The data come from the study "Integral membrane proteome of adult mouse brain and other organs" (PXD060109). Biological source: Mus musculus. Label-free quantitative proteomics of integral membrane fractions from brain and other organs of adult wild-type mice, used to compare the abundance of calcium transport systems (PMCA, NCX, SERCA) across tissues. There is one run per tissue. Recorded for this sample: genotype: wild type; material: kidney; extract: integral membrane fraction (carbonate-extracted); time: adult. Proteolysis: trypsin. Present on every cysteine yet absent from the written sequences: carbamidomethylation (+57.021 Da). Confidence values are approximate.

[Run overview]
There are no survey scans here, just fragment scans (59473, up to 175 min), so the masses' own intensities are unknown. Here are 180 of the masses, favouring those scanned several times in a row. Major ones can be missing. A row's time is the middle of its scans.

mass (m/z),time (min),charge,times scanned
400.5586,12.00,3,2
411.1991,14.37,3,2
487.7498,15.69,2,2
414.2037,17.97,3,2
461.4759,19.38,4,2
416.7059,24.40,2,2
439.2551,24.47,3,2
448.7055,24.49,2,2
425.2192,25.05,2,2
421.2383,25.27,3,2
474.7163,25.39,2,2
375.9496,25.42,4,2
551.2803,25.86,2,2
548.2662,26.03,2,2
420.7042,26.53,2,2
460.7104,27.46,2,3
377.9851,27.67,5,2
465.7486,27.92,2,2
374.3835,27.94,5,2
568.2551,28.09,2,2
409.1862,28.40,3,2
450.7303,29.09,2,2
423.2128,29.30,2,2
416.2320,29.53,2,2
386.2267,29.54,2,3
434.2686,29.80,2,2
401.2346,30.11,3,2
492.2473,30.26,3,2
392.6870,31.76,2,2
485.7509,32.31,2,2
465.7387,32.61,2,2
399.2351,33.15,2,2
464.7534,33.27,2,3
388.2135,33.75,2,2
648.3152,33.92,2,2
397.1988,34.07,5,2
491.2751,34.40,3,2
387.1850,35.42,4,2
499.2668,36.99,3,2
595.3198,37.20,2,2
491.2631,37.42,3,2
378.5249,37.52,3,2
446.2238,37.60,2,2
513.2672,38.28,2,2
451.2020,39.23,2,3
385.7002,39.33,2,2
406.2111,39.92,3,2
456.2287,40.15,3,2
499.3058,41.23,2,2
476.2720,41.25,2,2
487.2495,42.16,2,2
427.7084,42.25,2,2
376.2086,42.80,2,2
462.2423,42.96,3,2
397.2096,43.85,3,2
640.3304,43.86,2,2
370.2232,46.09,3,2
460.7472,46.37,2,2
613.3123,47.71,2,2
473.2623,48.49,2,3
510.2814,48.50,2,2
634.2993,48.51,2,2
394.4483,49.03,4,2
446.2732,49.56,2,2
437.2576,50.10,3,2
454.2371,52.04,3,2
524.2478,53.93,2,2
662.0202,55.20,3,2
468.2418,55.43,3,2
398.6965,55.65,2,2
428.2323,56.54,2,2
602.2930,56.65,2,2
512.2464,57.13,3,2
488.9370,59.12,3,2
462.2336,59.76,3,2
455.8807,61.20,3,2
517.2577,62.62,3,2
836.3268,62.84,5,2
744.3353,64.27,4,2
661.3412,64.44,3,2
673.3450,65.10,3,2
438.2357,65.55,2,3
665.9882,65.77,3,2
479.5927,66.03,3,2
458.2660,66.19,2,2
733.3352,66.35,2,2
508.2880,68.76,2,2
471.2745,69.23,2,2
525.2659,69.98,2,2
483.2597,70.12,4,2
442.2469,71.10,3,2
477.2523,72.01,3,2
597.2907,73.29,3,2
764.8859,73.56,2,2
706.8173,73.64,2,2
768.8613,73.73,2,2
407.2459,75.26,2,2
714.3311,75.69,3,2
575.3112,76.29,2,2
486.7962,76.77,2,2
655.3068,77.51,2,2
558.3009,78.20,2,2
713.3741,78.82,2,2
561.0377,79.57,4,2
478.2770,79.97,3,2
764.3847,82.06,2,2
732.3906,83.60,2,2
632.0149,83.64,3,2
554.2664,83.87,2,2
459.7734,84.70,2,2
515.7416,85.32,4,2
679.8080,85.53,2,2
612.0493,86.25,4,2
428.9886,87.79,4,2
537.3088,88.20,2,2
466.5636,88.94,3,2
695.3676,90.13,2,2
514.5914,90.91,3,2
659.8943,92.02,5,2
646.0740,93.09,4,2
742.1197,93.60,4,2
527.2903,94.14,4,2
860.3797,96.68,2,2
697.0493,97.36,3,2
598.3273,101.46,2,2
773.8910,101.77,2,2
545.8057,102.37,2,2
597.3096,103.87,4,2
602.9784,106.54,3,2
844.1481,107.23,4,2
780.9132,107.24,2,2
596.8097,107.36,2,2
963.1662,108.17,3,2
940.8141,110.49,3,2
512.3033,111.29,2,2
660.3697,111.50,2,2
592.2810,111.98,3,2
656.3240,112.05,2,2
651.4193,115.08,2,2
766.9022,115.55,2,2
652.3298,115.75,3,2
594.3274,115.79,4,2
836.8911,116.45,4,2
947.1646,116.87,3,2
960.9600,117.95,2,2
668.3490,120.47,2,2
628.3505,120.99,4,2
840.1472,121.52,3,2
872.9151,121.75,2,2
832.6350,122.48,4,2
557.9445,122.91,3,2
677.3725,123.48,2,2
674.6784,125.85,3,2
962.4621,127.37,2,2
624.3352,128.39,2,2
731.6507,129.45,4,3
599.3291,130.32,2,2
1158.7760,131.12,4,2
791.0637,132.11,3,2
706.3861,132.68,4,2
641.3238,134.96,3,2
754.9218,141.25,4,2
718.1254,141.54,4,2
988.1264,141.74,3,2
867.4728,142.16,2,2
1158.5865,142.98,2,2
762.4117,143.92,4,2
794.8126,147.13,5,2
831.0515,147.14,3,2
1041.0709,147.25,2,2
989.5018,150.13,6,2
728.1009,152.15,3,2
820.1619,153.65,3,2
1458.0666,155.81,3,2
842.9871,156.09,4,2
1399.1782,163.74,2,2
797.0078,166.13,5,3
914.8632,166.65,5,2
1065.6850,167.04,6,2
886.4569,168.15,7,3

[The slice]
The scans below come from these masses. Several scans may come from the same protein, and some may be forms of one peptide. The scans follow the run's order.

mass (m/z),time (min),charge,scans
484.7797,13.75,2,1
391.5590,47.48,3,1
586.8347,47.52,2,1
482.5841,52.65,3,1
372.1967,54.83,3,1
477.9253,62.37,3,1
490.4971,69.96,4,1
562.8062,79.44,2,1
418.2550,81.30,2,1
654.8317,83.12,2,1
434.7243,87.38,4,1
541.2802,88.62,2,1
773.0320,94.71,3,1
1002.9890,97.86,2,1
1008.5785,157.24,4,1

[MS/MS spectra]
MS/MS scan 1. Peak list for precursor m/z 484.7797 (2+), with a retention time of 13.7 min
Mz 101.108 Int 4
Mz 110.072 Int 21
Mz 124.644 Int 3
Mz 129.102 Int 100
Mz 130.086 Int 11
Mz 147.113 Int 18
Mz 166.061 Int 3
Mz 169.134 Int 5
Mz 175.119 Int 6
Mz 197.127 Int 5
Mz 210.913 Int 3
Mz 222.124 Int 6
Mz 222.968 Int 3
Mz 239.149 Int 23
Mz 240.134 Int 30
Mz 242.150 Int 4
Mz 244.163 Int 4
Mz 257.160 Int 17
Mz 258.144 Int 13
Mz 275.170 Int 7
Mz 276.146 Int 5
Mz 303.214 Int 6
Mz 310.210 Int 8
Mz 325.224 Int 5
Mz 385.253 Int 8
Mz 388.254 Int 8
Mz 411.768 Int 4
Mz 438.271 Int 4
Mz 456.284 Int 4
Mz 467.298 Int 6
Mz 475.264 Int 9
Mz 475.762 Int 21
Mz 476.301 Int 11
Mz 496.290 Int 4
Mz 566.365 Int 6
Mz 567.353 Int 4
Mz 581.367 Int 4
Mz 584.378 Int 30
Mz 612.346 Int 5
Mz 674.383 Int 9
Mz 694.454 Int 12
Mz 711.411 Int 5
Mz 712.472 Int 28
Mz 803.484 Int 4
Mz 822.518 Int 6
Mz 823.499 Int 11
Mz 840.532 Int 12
Rank 1: EKVSHLQK (prob. 0.99)
Source protein: Lipoprotein lipase (Lpl, P11152)
Fragment matches: 101.108 Imm-K | 110.072 Imm-H | 129.102 y1-H2O | 130.086 y1-NH3 | 147.113 y1 | 240.134 b2-H2O | 258.144 b2 | 275.170 y2 | 388.254 y3 | 612.346 y5 | 711.411 y6
Probable second peptide in the scan: KQKPVLQK, charge 2, m/z 484.82; its peaks: 257.160 b2 | 385.253 b3 | 584.378 y5 | 712.472 y6 | 822.518 b7 | 840.532 y7

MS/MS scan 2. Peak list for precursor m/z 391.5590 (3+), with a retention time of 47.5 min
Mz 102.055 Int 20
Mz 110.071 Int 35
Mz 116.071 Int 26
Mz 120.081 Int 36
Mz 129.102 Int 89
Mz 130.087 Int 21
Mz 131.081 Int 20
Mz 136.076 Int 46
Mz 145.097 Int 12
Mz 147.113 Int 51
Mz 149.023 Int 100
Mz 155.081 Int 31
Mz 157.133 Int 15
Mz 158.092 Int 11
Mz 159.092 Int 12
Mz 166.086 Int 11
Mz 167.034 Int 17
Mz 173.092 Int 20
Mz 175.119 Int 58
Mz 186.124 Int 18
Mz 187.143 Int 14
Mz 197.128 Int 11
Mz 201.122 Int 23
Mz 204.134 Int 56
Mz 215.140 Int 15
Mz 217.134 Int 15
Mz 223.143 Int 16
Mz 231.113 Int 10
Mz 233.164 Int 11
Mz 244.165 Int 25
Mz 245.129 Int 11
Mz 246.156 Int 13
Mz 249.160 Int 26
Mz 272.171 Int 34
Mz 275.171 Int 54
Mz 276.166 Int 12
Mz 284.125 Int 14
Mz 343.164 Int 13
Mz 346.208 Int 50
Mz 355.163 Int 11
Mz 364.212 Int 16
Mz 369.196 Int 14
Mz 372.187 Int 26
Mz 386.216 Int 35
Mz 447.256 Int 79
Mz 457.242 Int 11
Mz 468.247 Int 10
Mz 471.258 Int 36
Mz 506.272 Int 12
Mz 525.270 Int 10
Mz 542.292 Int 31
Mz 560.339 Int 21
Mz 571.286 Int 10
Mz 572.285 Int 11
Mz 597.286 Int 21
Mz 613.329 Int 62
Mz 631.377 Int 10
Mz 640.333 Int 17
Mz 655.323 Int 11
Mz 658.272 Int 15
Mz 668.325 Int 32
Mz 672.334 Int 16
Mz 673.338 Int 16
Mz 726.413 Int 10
Rank 1: KNEVAALTAAGK (prob. 0.99)
Source protein: ATP synthase F(1) complex subunit gamma, mitochondrial (Atp5f1c, Q91VR2)
Fragment matches: 102.055 Imm-E | 129.102 y1-H2O | 130.087 y1-NH3 | 147.113 y1 | 186.124 y2-H2O | 204.134 y2 | 275.171 y3 | 346.208 y4 | 355.163 b3-NH3 | 372.187 b3 | 447.256 y5 | 471.258 b4 | 525.270 b5-NH3 | 542.292 b5 | 560.339 y6 | 613.329 b6 | 631.377 y7 | 726.413 b7

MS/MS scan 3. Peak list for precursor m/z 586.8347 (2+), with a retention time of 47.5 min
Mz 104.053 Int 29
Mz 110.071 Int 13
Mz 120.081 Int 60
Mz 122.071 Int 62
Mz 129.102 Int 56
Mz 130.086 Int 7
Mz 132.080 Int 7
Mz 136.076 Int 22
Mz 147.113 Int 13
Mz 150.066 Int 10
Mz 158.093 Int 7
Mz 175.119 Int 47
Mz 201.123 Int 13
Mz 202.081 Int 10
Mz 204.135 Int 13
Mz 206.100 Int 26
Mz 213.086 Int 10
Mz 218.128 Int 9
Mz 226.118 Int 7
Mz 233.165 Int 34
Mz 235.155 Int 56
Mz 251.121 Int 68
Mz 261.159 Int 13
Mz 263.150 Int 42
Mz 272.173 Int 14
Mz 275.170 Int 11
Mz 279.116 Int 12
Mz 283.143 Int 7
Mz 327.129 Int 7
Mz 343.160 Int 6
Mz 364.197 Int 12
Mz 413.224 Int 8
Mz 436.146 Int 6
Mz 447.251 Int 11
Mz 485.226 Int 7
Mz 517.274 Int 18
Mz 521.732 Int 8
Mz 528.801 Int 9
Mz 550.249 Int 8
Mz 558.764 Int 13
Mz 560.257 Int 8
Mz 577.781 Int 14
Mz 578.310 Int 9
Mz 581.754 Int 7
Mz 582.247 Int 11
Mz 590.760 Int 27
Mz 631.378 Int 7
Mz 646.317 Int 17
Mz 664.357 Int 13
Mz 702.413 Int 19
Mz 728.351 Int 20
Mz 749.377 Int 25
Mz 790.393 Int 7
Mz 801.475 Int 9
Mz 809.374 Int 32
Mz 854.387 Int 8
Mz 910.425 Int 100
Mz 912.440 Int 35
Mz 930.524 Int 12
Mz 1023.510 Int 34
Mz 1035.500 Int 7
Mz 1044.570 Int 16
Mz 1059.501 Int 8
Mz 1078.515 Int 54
The same neutral mass as scan 2, at another charge and at about the same time. Recurring here: scan 2's y1, y2, y3, y5 and y7.
Rank 1: KNEVAALTAAGK (prob. 0.90)
Source protein: ATP synthase F(1) complex subunit gamma, mitochondrial (Atp5f1c, Q91VR2)
Fragment matches: 129.102 y1-H2O | 130.086 y1-NH3 | 147.113 y1 | 204.135 y2 | 226.118 b2-NH3 | 275.170 y3 | 447.251 y5 | 578.310 precursor-NH3^2+ | 631.378 y7 | 702.413 y8 | 801.475 y9 | 930.524 y10 | 1044.570 y11

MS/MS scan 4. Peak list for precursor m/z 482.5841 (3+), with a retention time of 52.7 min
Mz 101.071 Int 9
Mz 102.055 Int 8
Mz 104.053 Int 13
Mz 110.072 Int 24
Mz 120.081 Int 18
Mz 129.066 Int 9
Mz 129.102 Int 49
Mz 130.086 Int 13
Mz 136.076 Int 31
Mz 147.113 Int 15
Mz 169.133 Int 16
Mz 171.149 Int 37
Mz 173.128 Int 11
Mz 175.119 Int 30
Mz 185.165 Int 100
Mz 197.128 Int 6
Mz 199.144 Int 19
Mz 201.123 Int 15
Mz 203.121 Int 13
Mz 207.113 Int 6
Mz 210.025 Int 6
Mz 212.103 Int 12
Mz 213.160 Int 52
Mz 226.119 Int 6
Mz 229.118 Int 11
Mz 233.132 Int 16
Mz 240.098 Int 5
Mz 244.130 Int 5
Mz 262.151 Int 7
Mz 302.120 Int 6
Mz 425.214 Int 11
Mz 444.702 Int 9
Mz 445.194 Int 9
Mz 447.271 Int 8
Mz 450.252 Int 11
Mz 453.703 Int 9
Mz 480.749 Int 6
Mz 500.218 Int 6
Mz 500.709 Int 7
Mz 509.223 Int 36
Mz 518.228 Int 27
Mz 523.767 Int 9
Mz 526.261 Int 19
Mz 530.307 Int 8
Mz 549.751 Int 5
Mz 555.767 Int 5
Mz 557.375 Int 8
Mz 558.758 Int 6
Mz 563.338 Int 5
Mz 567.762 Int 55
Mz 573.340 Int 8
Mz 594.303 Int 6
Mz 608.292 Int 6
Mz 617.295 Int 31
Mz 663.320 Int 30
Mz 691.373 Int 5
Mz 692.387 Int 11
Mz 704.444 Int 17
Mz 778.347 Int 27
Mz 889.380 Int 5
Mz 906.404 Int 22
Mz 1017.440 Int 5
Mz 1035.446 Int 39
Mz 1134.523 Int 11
Rank 1: VLVVEQDHTYSR (prob. 0.99)
Source protein: FAD-dependent oxidoreductase domain-containing protein 1 (Foxred1, Q3TQB2)
Fragment matches: 101.071 Imm-Q | 102.055 Imm-E | 110.072 Imm-H | 136.076 Imm-Y | 171.149 int VV-CO | 175.119 y1 | 185.165 a2 | 199.144 int VV | 201.123 int VE-CO | 213.160 b2 | 229.118 int VE | 262.151 y2 | 425.214 y3 | 444.702 y7-H2O^2+ | 445.194 y7-NH3^2+ | 453.703 y7^2+ | 509.223 y8-H2O^2+ | 518.228 y8^2+ | 526.261 y4 | 558.758 y9-H2O^2+ | 567.762 y9^2+ | 608.292 y10-H2O^2+ | 617.295 y10^2+ | 663.320 y5 | 778.347 y6 | 889.380 y7-NH3 | 906.404 y7 | 1017.440 y8-H2O | 1035.446 y8 | 1134.523 y9

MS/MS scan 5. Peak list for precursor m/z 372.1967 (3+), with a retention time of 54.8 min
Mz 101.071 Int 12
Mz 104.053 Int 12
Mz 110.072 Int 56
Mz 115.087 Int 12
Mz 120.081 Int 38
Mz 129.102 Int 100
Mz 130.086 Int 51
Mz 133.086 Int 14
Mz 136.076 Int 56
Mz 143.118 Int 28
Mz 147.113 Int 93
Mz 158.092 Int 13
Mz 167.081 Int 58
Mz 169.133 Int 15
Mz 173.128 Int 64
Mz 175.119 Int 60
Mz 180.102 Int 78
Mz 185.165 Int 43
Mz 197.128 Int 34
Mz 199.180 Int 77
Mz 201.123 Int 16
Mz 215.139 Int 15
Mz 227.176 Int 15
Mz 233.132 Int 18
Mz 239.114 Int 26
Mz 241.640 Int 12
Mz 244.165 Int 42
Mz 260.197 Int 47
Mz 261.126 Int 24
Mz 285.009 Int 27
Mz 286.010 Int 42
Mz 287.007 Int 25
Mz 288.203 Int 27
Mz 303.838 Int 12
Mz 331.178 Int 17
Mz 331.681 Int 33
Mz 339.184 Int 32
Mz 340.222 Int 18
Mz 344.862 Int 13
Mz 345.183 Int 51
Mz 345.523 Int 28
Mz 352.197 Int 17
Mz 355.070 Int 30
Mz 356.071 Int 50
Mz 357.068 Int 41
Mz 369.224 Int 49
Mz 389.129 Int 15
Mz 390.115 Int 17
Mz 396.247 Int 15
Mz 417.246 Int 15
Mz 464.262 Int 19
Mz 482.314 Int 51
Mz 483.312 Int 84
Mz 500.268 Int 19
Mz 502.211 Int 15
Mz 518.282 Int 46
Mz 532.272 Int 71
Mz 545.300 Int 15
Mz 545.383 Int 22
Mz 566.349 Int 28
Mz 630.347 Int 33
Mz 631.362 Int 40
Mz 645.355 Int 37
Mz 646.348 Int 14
Rank 1: QMM[Oxidation]LIHTPK (prob. 0.70) / QM[Oxidation]MLIHTPK (prob. 0.20)
Source protein: ATP synthase F(0) complex subunit a (Mtatp6, P00848)
Fragment matches (first sequence): 101.071 a1 | 104.053 Imm-M | 110.072 Imm-H | 129.102 y1-H2O | 130.086 y1-NH3 | 147.113 y1 | 241.640 y4^2+ | 244.165 y2 | 389.129 b3-H2O | 390.115 b3-NH3 | 464.262 y4-H2O | 502.211 b4-H2O

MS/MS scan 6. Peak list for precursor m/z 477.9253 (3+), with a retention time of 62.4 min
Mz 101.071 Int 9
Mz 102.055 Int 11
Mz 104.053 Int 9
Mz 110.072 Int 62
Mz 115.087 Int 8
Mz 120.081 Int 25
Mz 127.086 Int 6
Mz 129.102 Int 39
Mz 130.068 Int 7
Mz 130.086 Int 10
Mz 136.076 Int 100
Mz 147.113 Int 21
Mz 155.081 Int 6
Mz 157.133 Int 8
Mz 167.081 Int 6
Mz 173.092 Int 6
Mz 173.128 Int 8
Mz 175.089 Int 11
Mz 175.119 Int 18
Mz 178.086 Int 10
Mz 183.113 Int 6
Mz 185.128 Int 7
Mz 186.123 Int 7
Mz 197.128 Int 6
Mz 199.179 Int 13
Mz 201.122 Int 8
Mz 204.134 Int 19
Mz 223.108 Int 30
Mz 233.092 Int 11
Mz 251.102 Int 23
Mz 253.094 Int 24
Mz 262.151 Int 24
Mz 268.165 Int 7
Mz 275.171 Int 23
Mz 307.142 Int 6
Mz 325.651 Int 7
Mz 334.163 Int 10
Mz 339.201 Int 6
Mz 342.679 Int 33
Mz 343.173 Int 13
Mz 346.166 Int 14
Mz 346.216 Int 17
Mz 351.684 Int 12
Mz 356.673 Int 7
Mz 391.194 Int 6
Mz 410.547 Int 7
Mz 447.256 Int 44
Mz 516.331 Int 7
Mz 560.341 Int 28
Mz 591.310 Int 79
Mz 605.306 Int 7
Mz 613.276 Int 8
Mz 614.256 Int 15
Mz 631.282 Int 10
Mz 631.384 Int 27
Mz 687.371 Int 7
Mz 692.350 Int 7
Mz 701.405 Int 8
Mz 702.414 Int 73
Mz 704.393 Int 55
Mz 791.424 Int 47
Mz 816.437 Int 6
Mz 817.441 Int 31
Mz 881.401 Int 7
Against scan 2, the neutral mass is about 259.10 Da heavier. Shared peaks include that scan's y1, y2, y3, y5 and y6. Moved by the same mass: that scan's b3 to 631.282 (b5 here).
Rank 1: QMKNEVAALTAAGK (prob. 0.99)
Source protein: ATP synthase F(1) complex subunit gamma, mitochondrial (Atp5f1c, Q91VR2)
Fragment matches: 101.071 a1 | 102.055 Imm-E | 104.053 Imm-M | 129.102 y1-H2O | 130.086 y1-NH3 | 147.113 y1 | 186.123 y2-H2O | 204.134 y2 | 275.171 y3 | 307.142 b5-H2O^2+ | 356.673 b6-H2O^2+ | 447.256 y5 | 560.341 y6 | 613.276 b5-H2O | 614.256 b5-NH3 | 631.282 b5 | 702.414 y8
Probable second peptide in the scan: YSILSESR, charge 2, m/z 477.75; its peaks: 175.119 y1 | 251.102 b2 | 262.151 y2 | 391.194 y3 | 591.310 y5 | 704.393 y6 | 791.424 y7

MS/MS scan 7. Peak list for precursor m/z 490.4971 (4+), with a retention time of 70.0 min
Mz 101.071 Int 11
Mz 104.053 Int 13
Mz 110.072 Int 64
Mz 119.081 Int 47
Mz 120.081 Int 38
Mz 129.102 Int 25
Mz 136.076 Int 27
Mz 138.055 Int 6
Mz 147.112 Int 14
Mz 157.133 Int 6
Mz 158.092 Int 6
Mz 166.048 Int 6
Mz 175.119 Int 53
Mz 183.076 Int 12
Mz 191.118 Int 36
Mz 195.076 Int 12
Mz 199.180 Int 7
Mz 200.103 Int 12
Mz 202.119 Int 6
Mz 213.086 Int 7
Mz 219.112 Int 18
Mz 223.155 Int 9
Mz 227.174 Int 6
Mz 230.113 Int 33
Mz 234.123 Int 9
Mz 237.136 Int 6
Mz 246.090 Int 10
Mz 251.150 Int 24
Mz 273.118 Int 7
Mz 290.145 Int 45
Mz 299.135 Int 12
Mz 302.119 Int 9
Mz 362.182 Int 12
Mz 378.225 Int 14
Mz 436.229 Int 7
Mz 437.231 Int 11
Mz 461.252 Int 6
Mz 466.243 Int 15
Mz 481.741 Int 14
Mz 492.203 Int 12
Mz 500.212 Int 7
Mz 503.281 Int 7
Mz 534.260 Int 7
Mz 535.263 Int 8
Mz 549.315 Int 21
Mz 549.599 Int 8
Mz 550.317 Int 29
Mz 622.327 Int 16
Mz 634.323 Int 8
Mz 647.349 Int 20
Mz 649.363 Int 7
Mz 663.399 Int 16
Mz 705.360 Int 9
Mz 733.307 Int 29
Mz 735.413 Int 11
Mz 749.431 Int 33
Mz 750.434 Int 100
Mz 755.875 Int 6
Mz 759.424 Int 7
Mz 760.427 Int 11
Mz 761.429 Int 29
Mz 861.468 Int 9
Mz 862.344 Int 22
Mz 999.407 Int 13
Rank 1: AQLHVQGLLHESGPSDDR (prob. 0.99)
Source protein: Protein spinster homolog 1 (Spns1, Q8R0G7)
Fragment matches: 101.071 Imm-Q | 110.072 Imm-H | 158.092 y1-NH3 | 175.119 y1 | 183.076 b2-NH3 | 200.103 b2 | 273.118 y2-NH3 | 290.145 y2 | 492.203 y4 | 500.212 y9^2+ | 549.315 b5 | 549.599 y15^3+ | 733.307 y7 | 862.344 y8 | 999.407 y9

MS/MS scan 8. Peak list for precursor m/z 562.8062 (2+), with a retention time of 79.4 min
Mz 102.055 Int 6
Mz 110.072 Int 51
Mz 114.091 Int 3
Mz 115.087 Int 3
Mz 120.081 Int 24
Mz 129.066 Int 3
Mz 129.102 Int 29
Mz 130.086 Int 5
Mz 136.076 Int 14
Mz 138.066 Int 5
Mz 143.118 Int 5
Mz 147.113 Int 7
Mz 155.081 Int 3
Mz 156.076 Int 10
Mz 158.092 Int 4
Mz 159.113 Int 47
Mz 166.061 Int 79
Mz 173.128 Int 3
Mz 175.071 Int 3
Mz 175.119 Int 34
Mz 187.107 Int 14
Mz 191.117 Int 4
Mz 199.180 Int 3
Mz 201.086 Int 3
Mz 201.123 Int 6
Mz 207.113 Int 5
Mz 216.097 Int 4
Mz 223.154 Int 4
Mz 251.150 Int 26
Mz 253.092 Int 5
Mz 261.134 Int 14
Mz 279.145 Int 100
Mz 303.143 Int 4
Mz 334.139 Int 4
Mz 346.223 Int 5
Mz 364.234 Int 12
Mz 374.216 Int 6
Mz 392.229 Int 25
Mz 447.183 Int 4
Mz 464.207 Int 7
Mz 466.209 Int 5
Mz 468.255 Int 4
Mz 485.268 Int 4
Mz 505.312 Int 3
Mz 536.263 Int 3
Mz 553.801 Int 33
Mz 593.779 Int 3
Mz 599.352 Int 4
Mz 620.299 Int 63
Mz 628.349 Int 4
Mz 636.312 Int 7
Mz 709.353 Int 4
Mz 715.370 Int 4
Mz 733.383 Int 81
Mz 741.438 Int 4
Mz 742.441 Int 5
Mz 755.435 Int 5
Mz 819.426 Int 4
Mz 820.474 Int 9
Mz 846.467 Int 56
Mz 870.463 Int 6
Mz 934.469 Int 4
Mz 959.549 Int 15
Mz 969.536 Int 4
Rank 1: [Formyl]-HLIIGVSSDR (prob. 0.85)
Source protein: ATP synthase F(1) complex subunit gamma, mitochondrial (Atp5f1c, Q91VR2)
Fragment matches: 110.072 Imm-H | 138.066 a1 | 158.092 y1-NH3 | 159.113 int VS-CO | 166.061 b1 | 175.071 int SS | 175.119 y1 | 187.107 int VS | 251.150 a2 | 261.134 b2-H2O | 279.145 b2 | 364.234 a3 | 374.216 b3-H2O | 392.229 b3 | 447.183 y4-NH3 | 464.207 y4 | 505.312 b4 | 553.801 precursor-H2O^2+ | 620.299 y6 | 715.370 y7-H2O | 733.383 y7 | 846.467 y8 | 959.549 y9

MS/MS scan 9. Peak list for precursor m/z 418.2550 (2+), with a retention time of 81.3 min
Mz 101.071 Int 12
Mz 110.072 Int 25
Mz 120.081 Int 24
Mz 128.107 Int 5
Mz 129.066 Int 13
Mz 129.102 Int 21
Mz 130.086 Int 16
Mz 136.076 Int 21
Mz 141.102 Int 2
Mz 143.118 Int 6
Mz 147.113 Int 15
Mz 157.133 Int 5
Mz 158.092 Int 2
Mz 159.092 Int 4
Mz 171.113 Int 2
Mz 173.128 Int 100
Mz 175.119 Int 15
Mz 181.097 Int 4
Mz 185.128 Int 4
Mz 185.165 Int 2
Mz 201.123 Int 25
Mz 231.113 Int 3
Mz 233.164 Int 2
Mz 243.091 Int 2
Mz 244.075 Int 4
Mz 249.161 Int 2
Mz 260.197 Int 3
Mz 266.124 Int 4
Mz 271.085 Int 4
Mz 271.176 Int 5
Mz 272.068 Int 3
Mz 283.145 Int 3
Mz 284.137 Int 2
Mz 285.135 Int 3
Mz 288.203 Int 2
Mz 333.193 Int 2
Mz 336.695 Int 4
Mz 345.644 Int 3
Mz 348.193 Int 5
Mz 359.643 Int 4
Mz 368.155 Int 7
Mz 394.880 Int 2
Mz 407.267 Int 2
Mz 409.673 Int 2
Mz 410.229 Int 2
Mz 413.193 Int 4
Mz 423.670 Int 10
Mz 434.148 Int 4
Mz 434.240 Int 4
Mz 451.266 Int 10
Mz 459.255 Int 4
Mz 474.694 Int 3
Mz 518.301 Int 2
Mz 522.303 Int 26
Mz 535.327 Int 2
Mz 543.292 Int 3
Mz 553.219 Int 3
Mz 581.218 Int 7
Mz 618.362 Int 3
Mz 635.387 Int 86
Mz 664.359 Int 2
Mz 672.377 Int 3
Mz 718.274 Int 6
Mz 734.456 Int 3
Rank 1: TVLAYLR (prob. 0.99)
Source protein: NADPH oxidase 4 (Nox4, Q9JHI8)
Fragment matches: 136.076 Imm-Y | 157.133 int LA-CO | 158.092 y1-NH3 | 173.128 a2 | 175.119 y1 | 185.128 int LA | 201.123 b2 | 271.176 y2-NH3 | 288.203 y2 | 348.193 int LAY | 434.240 y3-NH3 | 451.266 y3 | 522.303 y4 | 618.362 y5-NH3 | 635.387 y5 | 734.456 y6

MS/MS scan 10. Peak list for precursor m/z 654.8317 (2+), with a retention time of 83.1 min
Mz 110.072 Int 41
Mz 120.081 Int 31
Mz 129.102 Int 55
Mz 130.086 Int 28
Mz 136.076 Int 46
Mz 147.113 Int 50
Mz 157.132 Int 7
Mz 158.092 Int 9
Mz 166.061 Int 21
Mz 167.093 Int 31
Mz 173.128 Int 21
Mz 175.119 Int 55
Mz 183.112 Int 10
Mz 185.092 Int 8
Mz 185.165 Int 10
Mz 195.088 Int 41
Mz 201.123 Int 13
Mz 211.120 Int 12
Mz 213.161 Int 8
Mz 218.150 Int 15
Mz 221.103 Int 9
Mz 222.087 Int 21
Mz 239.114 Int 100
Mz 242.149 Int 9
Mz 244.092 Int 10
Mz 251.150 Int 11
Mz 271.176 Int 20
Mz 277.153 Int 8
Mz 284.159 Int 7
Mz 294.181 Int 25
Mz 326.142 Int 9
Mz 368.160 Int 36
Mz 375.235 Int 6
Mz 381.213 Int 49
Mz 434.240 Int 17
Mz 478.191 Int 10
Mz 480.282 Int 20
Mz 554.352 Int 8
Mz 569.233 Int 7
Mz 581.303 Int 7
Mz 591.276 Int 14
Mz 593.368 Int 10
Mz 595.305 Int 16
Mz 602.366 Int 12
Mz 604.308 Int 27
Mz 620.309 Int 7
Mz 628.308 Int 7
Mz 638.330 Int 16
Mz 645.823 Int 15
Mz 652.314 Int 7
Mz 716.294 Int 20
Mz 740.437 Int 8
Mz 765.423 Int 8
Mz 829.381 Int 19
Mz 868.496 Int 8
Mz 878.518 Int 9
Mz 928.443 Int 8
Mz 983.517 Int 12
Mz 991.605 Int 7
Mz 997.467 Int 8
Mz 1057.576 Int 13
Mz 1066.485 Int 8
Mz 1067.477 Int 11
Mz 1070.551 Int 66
Rank 1: THSDQFLVSFK (prob. 0.99)
Source protein: ATP synthase F(1) complex subunit gamma, mitochondrial (Atp5f1c, Q91VR2)
Fragment matches: 110.072 Imm-H | 120.081 Imm-F | 129.102 y1-H2O | 130.086 y1-NH3 | 147.113 y1 | 185.165 int LV-CO | 211.120 a2 | 213.161 int LV | 221.103 b2-H2O | 239.114 b2 | 244.092 int DQ | 277.153 y2-NH3 | 294.181 y2 | 326.142 b3 | 381.213 y3 | 478.191 int SDQF | 480.282 y4 | 569.233 b5 | 593.368 y5 | 595.305 y10-H2O^2+ | 604.308 y10^2+ | 645.823 precursor-H2O^2+ | 716.294 b6 | 740.437 y6 | 829.381 b7 | 868.496 y7 | 928.443 b8 | 983.517 y8 | 997.467 b9-H2O | 1070.551 y9

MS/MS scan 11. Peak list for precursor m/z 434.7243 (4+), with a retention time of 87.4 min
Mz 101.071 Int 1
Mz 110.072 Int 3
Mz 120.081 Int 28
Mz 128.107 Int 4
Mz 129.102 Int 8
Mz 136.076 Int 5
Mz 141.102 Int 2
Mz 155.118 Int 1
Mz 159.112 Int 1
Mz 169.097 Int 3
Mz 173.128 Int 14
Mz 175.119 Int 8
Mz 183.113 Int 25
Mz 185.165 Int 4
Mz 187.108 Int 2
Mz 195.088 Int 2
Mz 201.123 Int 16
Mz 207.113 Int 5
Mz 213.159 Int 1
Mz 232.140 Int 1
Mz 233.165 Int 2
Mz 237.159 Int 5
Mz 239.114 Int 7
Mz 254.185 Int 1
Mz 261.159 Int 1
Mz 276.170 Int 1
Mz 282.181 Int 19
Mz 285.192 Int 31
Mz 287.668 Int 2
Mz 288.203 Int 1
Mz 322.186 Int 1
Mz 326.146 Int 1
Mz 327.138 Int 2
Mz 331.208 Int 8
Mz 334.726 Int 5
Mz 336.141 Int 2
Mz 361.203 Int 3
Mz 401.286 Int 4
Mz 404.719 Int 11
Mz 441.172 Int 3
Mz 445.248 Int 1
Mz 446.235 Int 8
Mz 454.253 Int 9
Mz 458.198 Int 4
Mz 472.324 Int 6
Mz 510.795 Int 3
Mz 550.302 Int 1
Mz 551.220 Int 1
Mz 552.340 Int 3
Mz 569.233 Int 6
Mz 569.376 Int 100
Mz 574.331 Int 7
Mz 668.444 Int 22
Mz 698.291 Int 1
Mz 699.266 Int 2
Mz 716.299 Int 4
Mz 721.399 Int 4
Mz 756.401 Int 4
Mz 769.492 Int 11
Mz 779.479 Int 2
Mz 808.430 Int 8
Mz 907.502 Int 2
Compared with scan 10, this peptide measures about 427.22 Da heavier. Shared peaks include that scan's b2, b3, b5 and b6. Moved by the same mass: that scan's y1 to 574.331 (y5 here), y2 to 721.399 (y6 here), y3 to 808.430 (y7 here), y4 to 907.502 (y8 here).
Rank 1: THSDQFLVSFKDVGR (prob. 0.99)
Source protein: ATP synthase F(1) complex subunit gamma, mitochondrial (Atp5f1c, Q91VR2)
Fragment matches: 101.071 Imm-Q | 110.072 Imm-H | 120.081 Imm-F | 175.119 y1 | 232.140 y2 | 239.114 b2 | 287.668 y5^2+ | 326.146 b3 | 331.208 y3 | 361.203 y6^2+ | 404.719 y7^2+ | 441.172 b4 | 445.248 y8-H2O^2+ | 446.235 y4 | 454.253 y8^2+ | 510.795 y9^2+ | 551.220 b5-H2O | 569.233 b5 | 574.331 y5 | 698.291 b6-H2O | 699.266 b6-NH3 | 716.299 b6 | 721.399 y6 | 808.430 y7 | 907.502 y8

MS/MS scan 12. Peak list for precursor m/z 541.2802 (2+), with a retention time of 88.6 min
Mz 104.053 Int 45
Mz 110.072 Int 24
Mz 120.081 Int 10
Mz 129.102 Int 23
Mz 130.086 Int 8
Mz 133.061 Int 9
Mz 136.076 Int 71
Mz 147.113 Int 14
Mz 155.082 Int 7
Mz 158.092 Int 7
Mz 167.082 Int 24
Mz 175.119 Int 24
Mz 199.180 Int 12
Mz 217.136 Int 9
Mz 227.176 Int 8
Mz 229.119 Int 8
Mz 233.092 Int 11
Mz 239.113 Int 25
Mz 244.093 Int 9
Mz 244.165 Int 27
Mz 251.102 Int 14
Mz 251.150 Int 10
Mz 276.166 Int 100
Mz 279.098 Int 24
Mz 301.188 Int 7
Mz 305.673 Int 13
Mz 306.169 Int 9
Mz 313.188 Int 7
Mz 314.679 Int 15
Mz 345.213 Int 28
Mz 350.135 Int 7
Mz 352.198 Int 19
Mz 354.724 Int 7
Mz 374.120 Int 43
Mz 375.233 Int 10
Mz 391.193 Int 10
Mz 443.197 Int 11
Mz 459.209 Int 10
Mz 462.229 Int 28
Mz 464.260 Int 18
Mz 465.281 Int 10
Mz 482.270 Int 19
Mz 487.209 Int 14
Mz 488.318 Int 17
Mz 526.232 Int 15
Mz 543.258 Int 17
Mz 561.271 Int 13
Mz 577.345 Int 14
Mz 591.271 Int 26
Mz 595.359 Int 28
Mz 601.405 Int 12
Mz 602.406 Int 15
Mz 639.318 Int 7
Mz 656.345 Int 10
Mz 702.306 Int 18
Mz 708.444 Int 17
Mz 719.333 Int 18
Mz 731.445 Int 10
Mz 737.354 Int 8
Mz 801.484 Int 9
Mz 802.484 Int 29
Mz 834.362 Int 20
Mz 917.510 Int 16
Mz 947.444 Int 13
Rank 1: [Gln->pyro-Glu]-QMMLIHTPK (prob. 0.99)
Source protein: ATP synthase F(0) complex subunit a (Mtatp6, P00848)
Fragment matches: 104.053 Imm-M | 110.072 Imm-H | 129.102 y1-H2O | 130.086 y1-NH3 | 147.113 y1 | 244.165 y2 | 345.213 y3 | 352.198 int IHT | 354.724 y6^2+ | 374.120 b3 | 459.209 a4 | 464.260 y4-H2O | 465.281 int LIHT | 482.270 y4 | 487.209 b4 | 577.345 y5-H2O | 595.359 y5 | 708.444 y6 | 719.333 b6-H2O | 737.354 b6
Probable second peptide in the scan: YDAEILLSR, charge 2, m/z 540.29; its peaks: 175.119 y1 | 279.098 b2 | 350.135 b3 | 375.233 y3 | 488.318 y4 | 601.405 y5 | 801.484 y7

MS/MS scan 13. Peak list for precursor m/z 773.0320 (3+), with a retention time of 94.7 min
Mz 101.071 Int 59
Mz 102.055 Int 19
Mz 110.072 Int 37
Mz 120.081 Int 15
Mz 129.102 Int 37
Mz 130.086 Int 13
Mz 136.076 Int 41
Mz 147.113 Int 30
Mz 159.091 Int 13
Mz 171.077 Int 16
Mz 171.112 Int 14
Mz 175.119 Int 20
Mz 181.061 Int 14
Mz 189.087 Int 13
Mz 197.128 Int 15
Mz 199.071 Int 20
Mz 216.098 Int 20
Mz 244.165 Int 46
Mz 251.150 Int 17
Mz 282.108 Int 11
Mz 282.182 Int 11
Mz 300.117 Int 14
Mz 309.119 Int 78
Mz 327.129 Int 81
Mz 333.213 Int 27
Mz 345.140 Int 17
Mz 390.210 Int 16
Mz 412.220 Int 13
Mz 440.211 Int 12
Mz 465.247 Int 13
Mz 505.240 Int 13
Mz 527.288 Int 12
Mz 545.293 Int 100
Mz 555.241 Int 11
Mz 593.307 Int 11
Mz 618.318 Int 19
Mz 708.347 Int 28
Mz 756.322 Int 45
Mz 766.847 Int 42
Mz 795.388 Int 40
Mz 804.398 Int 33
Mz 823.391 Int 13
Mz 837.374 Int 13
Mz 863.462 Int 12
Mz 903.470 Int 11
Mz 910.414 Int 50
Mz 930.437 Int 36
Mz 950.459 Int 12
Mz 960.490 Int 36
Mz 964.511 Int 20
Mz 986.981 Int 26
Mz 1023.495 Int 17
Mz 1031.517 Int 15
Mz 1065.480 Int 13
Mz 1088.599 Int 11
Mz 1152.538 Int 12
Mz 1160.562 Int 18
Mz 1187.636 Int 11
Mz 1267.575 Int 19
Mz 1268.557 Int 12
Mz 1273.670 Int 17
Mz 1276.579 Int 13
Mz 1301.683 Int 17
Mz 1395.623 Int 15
Rank 1: ESQIDVLHQDELDSYPDSVK (prob. 0.99)
Source protein: Nectin-3 (Nectin3, Q9JLB9)
Fragment matches: 101.071 Imm-Q | 102.055 a1 | 110.072 Imm-H | 129.102 y1-H2O | 130.086 y1-NH3 | 136.076 Imm-Y | 147.113 y1 | 189.087 a2 | 199.071 b2-H2O | 216.098 int SQ | 251.150 int LH | 282.108 int PDS-H2O | 300.117 int PDS | 327.129 b3-H2O | 333.213 y3 | 345.140 b3 | 440.211 b4-H2O | 465.247 int DVLH | 545.293 y5 | 555.241 b5-H2O | 766.847 y13^2+ | 795.388 y7 | 823.391 y14^2+ | 910.414 y8 | 930.437 y16^2+ | 986.981 y17^2+ | 1023.495 y9 | 1152.538 y10 | 1267.575 y11 | 1276.579 b11-H2O | 1395.623 y12

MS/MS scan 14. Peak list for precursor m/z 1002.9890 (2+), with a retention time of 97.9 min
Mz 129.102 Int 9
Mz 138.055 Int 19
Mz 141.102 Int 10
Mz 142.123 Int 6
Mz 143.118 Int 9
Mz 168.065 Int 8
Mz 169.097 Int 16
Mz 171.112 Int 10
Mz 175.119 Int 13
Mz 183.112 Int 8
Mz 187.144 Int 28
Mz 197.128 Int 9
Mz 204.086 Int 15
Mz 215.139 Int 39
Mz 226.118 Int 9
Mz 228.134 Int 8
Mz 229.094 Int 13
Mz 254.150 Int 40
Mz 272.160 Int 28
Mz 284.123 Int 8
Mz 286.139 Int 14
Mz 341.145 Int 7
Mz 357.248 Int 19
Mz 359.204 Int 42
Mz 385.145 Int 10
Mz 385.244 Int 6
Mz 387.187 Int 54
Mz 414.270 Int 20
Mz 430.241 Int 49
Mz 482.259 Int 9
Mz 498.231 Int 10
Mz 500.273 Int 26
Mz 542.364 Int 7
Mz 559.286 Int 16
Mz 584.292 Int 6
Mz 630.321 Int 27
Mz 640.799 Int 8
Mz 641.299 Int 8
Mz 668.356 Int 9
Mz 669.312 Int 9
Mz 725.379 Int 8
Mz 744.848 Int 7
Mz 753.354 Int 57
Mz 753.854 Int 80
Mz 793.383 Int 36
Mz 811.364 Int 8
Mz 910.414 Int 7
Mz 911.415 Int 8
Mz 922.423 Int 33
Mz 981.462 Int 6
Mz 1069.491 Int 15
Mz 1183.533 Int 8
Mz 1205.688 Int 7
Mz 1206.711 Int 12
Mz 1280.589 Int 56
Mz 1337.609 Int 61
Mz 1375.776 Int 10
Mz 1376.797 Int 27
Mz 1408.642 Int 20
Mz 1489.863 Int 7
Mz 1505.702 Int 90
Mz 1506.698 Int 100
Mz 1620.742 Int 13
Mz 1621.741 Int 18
Rank 1: ITGLDPAGPNFEYAEAPSR (prob. 0.99)
Source protein: Lipoprotein lipase (Lpl, P11152)
Fragment matches: 141.102 int PA-CO | 143.118 int GL-CO | 169.097 int PA | 171.112 int GL | 175.119 y1 | 187.144 a2 | 197.128 b2-H2O | 215.139 b2 | 226.118 int PAG | 254.150 b3-H2O | 272.160 b3 | 284.123 int DPA | 286.139 int GLD | 341.145 int DPAG | 357.248 a4 | 359.204 y3 | 385.244 b4 | 387.187 int TGLD | 430.241 y4 | 482.259 b5-H2O | 500.273 b5 | 559.286 y5 | 630.321 y6 | 640.799 y11^2+ | 641.299 y11^2+ 13C | 668.356 b7 | 669.312 y12^2+ | 725.379 b8 | 744.848 y14-NH3^2+ | 753.354 y14^2+ | 753.854 y14^2+ 13C | 793.383 y7 | 922.423 y8 | 1069.491 y9 | 1183.533 y10 | 1280.589 y11 | 1337.609 y12 | 1408.642 y13 | 1505.702 y14 | 1506.698 y14 13C | 1620.742 y15 | 1621.741 y15 13C

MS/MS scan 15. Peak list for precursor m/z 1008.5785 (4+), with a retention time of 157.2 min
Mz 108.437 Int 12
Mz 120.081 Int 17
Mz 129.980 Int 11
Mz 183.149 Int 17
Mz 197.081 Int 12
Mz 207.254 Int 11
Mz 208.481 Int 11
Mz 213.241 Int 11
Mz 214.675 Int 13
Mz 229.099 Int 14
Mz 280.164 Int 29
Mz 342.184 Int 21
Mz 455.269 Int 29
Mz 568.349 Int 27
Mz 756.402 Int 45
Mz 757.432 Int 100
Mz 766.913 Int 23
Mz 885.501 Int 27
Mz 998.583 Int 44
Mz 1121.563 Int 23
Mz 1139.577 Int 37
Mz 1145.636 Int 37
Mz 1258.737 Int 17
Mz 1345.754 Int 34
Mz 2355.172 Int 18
Rank 1: SSLAHFLPQGTPISLIPMLIIIETISLFIQPMALAVR (prob. 0.60)
Source protein: ATP synthase F(0) complex subunit a (Mtatp6, P00848), if the peptide is right
Fragment matches: 120.081 Imm-F | 229.099 int PM | 342.184 int IPM | 455.269 int LIPM | 568.349 int PMLII | 756.402 b7 | 757.432 y7 | 766.913 b15-NH3^2+ | 885.501 y8 | 998.583 y9 | 1121.563 b11-H2O | 1139.577 b11 | 1145.636 y10 | 1258.737 y11 | 1345.754 y12

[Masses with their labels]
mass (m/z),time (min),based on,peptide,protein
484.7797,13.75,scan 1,EKVSHLQK,Lpl
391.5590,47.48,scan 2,KNEVAALTAAGK,Atp5f1c
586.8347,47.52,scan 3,KNEVAALTAAGK,Atp5f1c
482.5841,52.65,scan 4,VLVVEQDHTYSR,Foxred1
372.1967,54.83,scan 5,QMM[Oxidation]LIHTPK (site uncertain),Mtatp6
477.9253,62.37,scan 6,QMKNEVAALTAAGK,Atp5f1c
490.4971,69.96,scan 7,AQLHVQGLLHESGPSDDR,Spns1
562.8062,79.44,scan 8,[Formyl]-HLIIGVSSDR,Atp5f1c
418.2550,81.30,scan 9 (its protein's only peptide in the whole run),TVLAYLR,Nox4 (rests on one peptide)
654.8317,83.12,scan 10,THSDQFLVSFK,Atp5f1c
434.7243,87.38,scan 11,THSDQFLVSFKDVGR,Atp5f1c
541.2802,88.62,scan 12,[Gln->pyro-Glu]-QMMLIHTPK,Mtatp6
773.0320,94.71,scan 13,ESQIDVLHQDELDSYPDSVK,Nectin3
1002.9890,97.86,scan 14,ITGLDPAGPNFEYAEAPSR,Lpl
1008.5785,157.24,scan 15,SSLAHFLPQGTPISLIPMLIIIETISLFIQPMALAVR (uncertain),"Mtatp6, if the peptide is right"

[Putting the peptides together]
- Scans 1 and 14: 2 peptides of Lipoprotein lipase (Lpl, P11152). These scans cover residues 179-197 and 448-455 of its 474 residues.
- Scans 2, 3, 6, 8, 10 and 11: 5 peptides of ATP synthase F(1) complex subunit gamma, mitochondrial (Atp5f1c, Q91VR2). These scans cover residues 91-100, 113-126 and 144-158 of its 298 residues.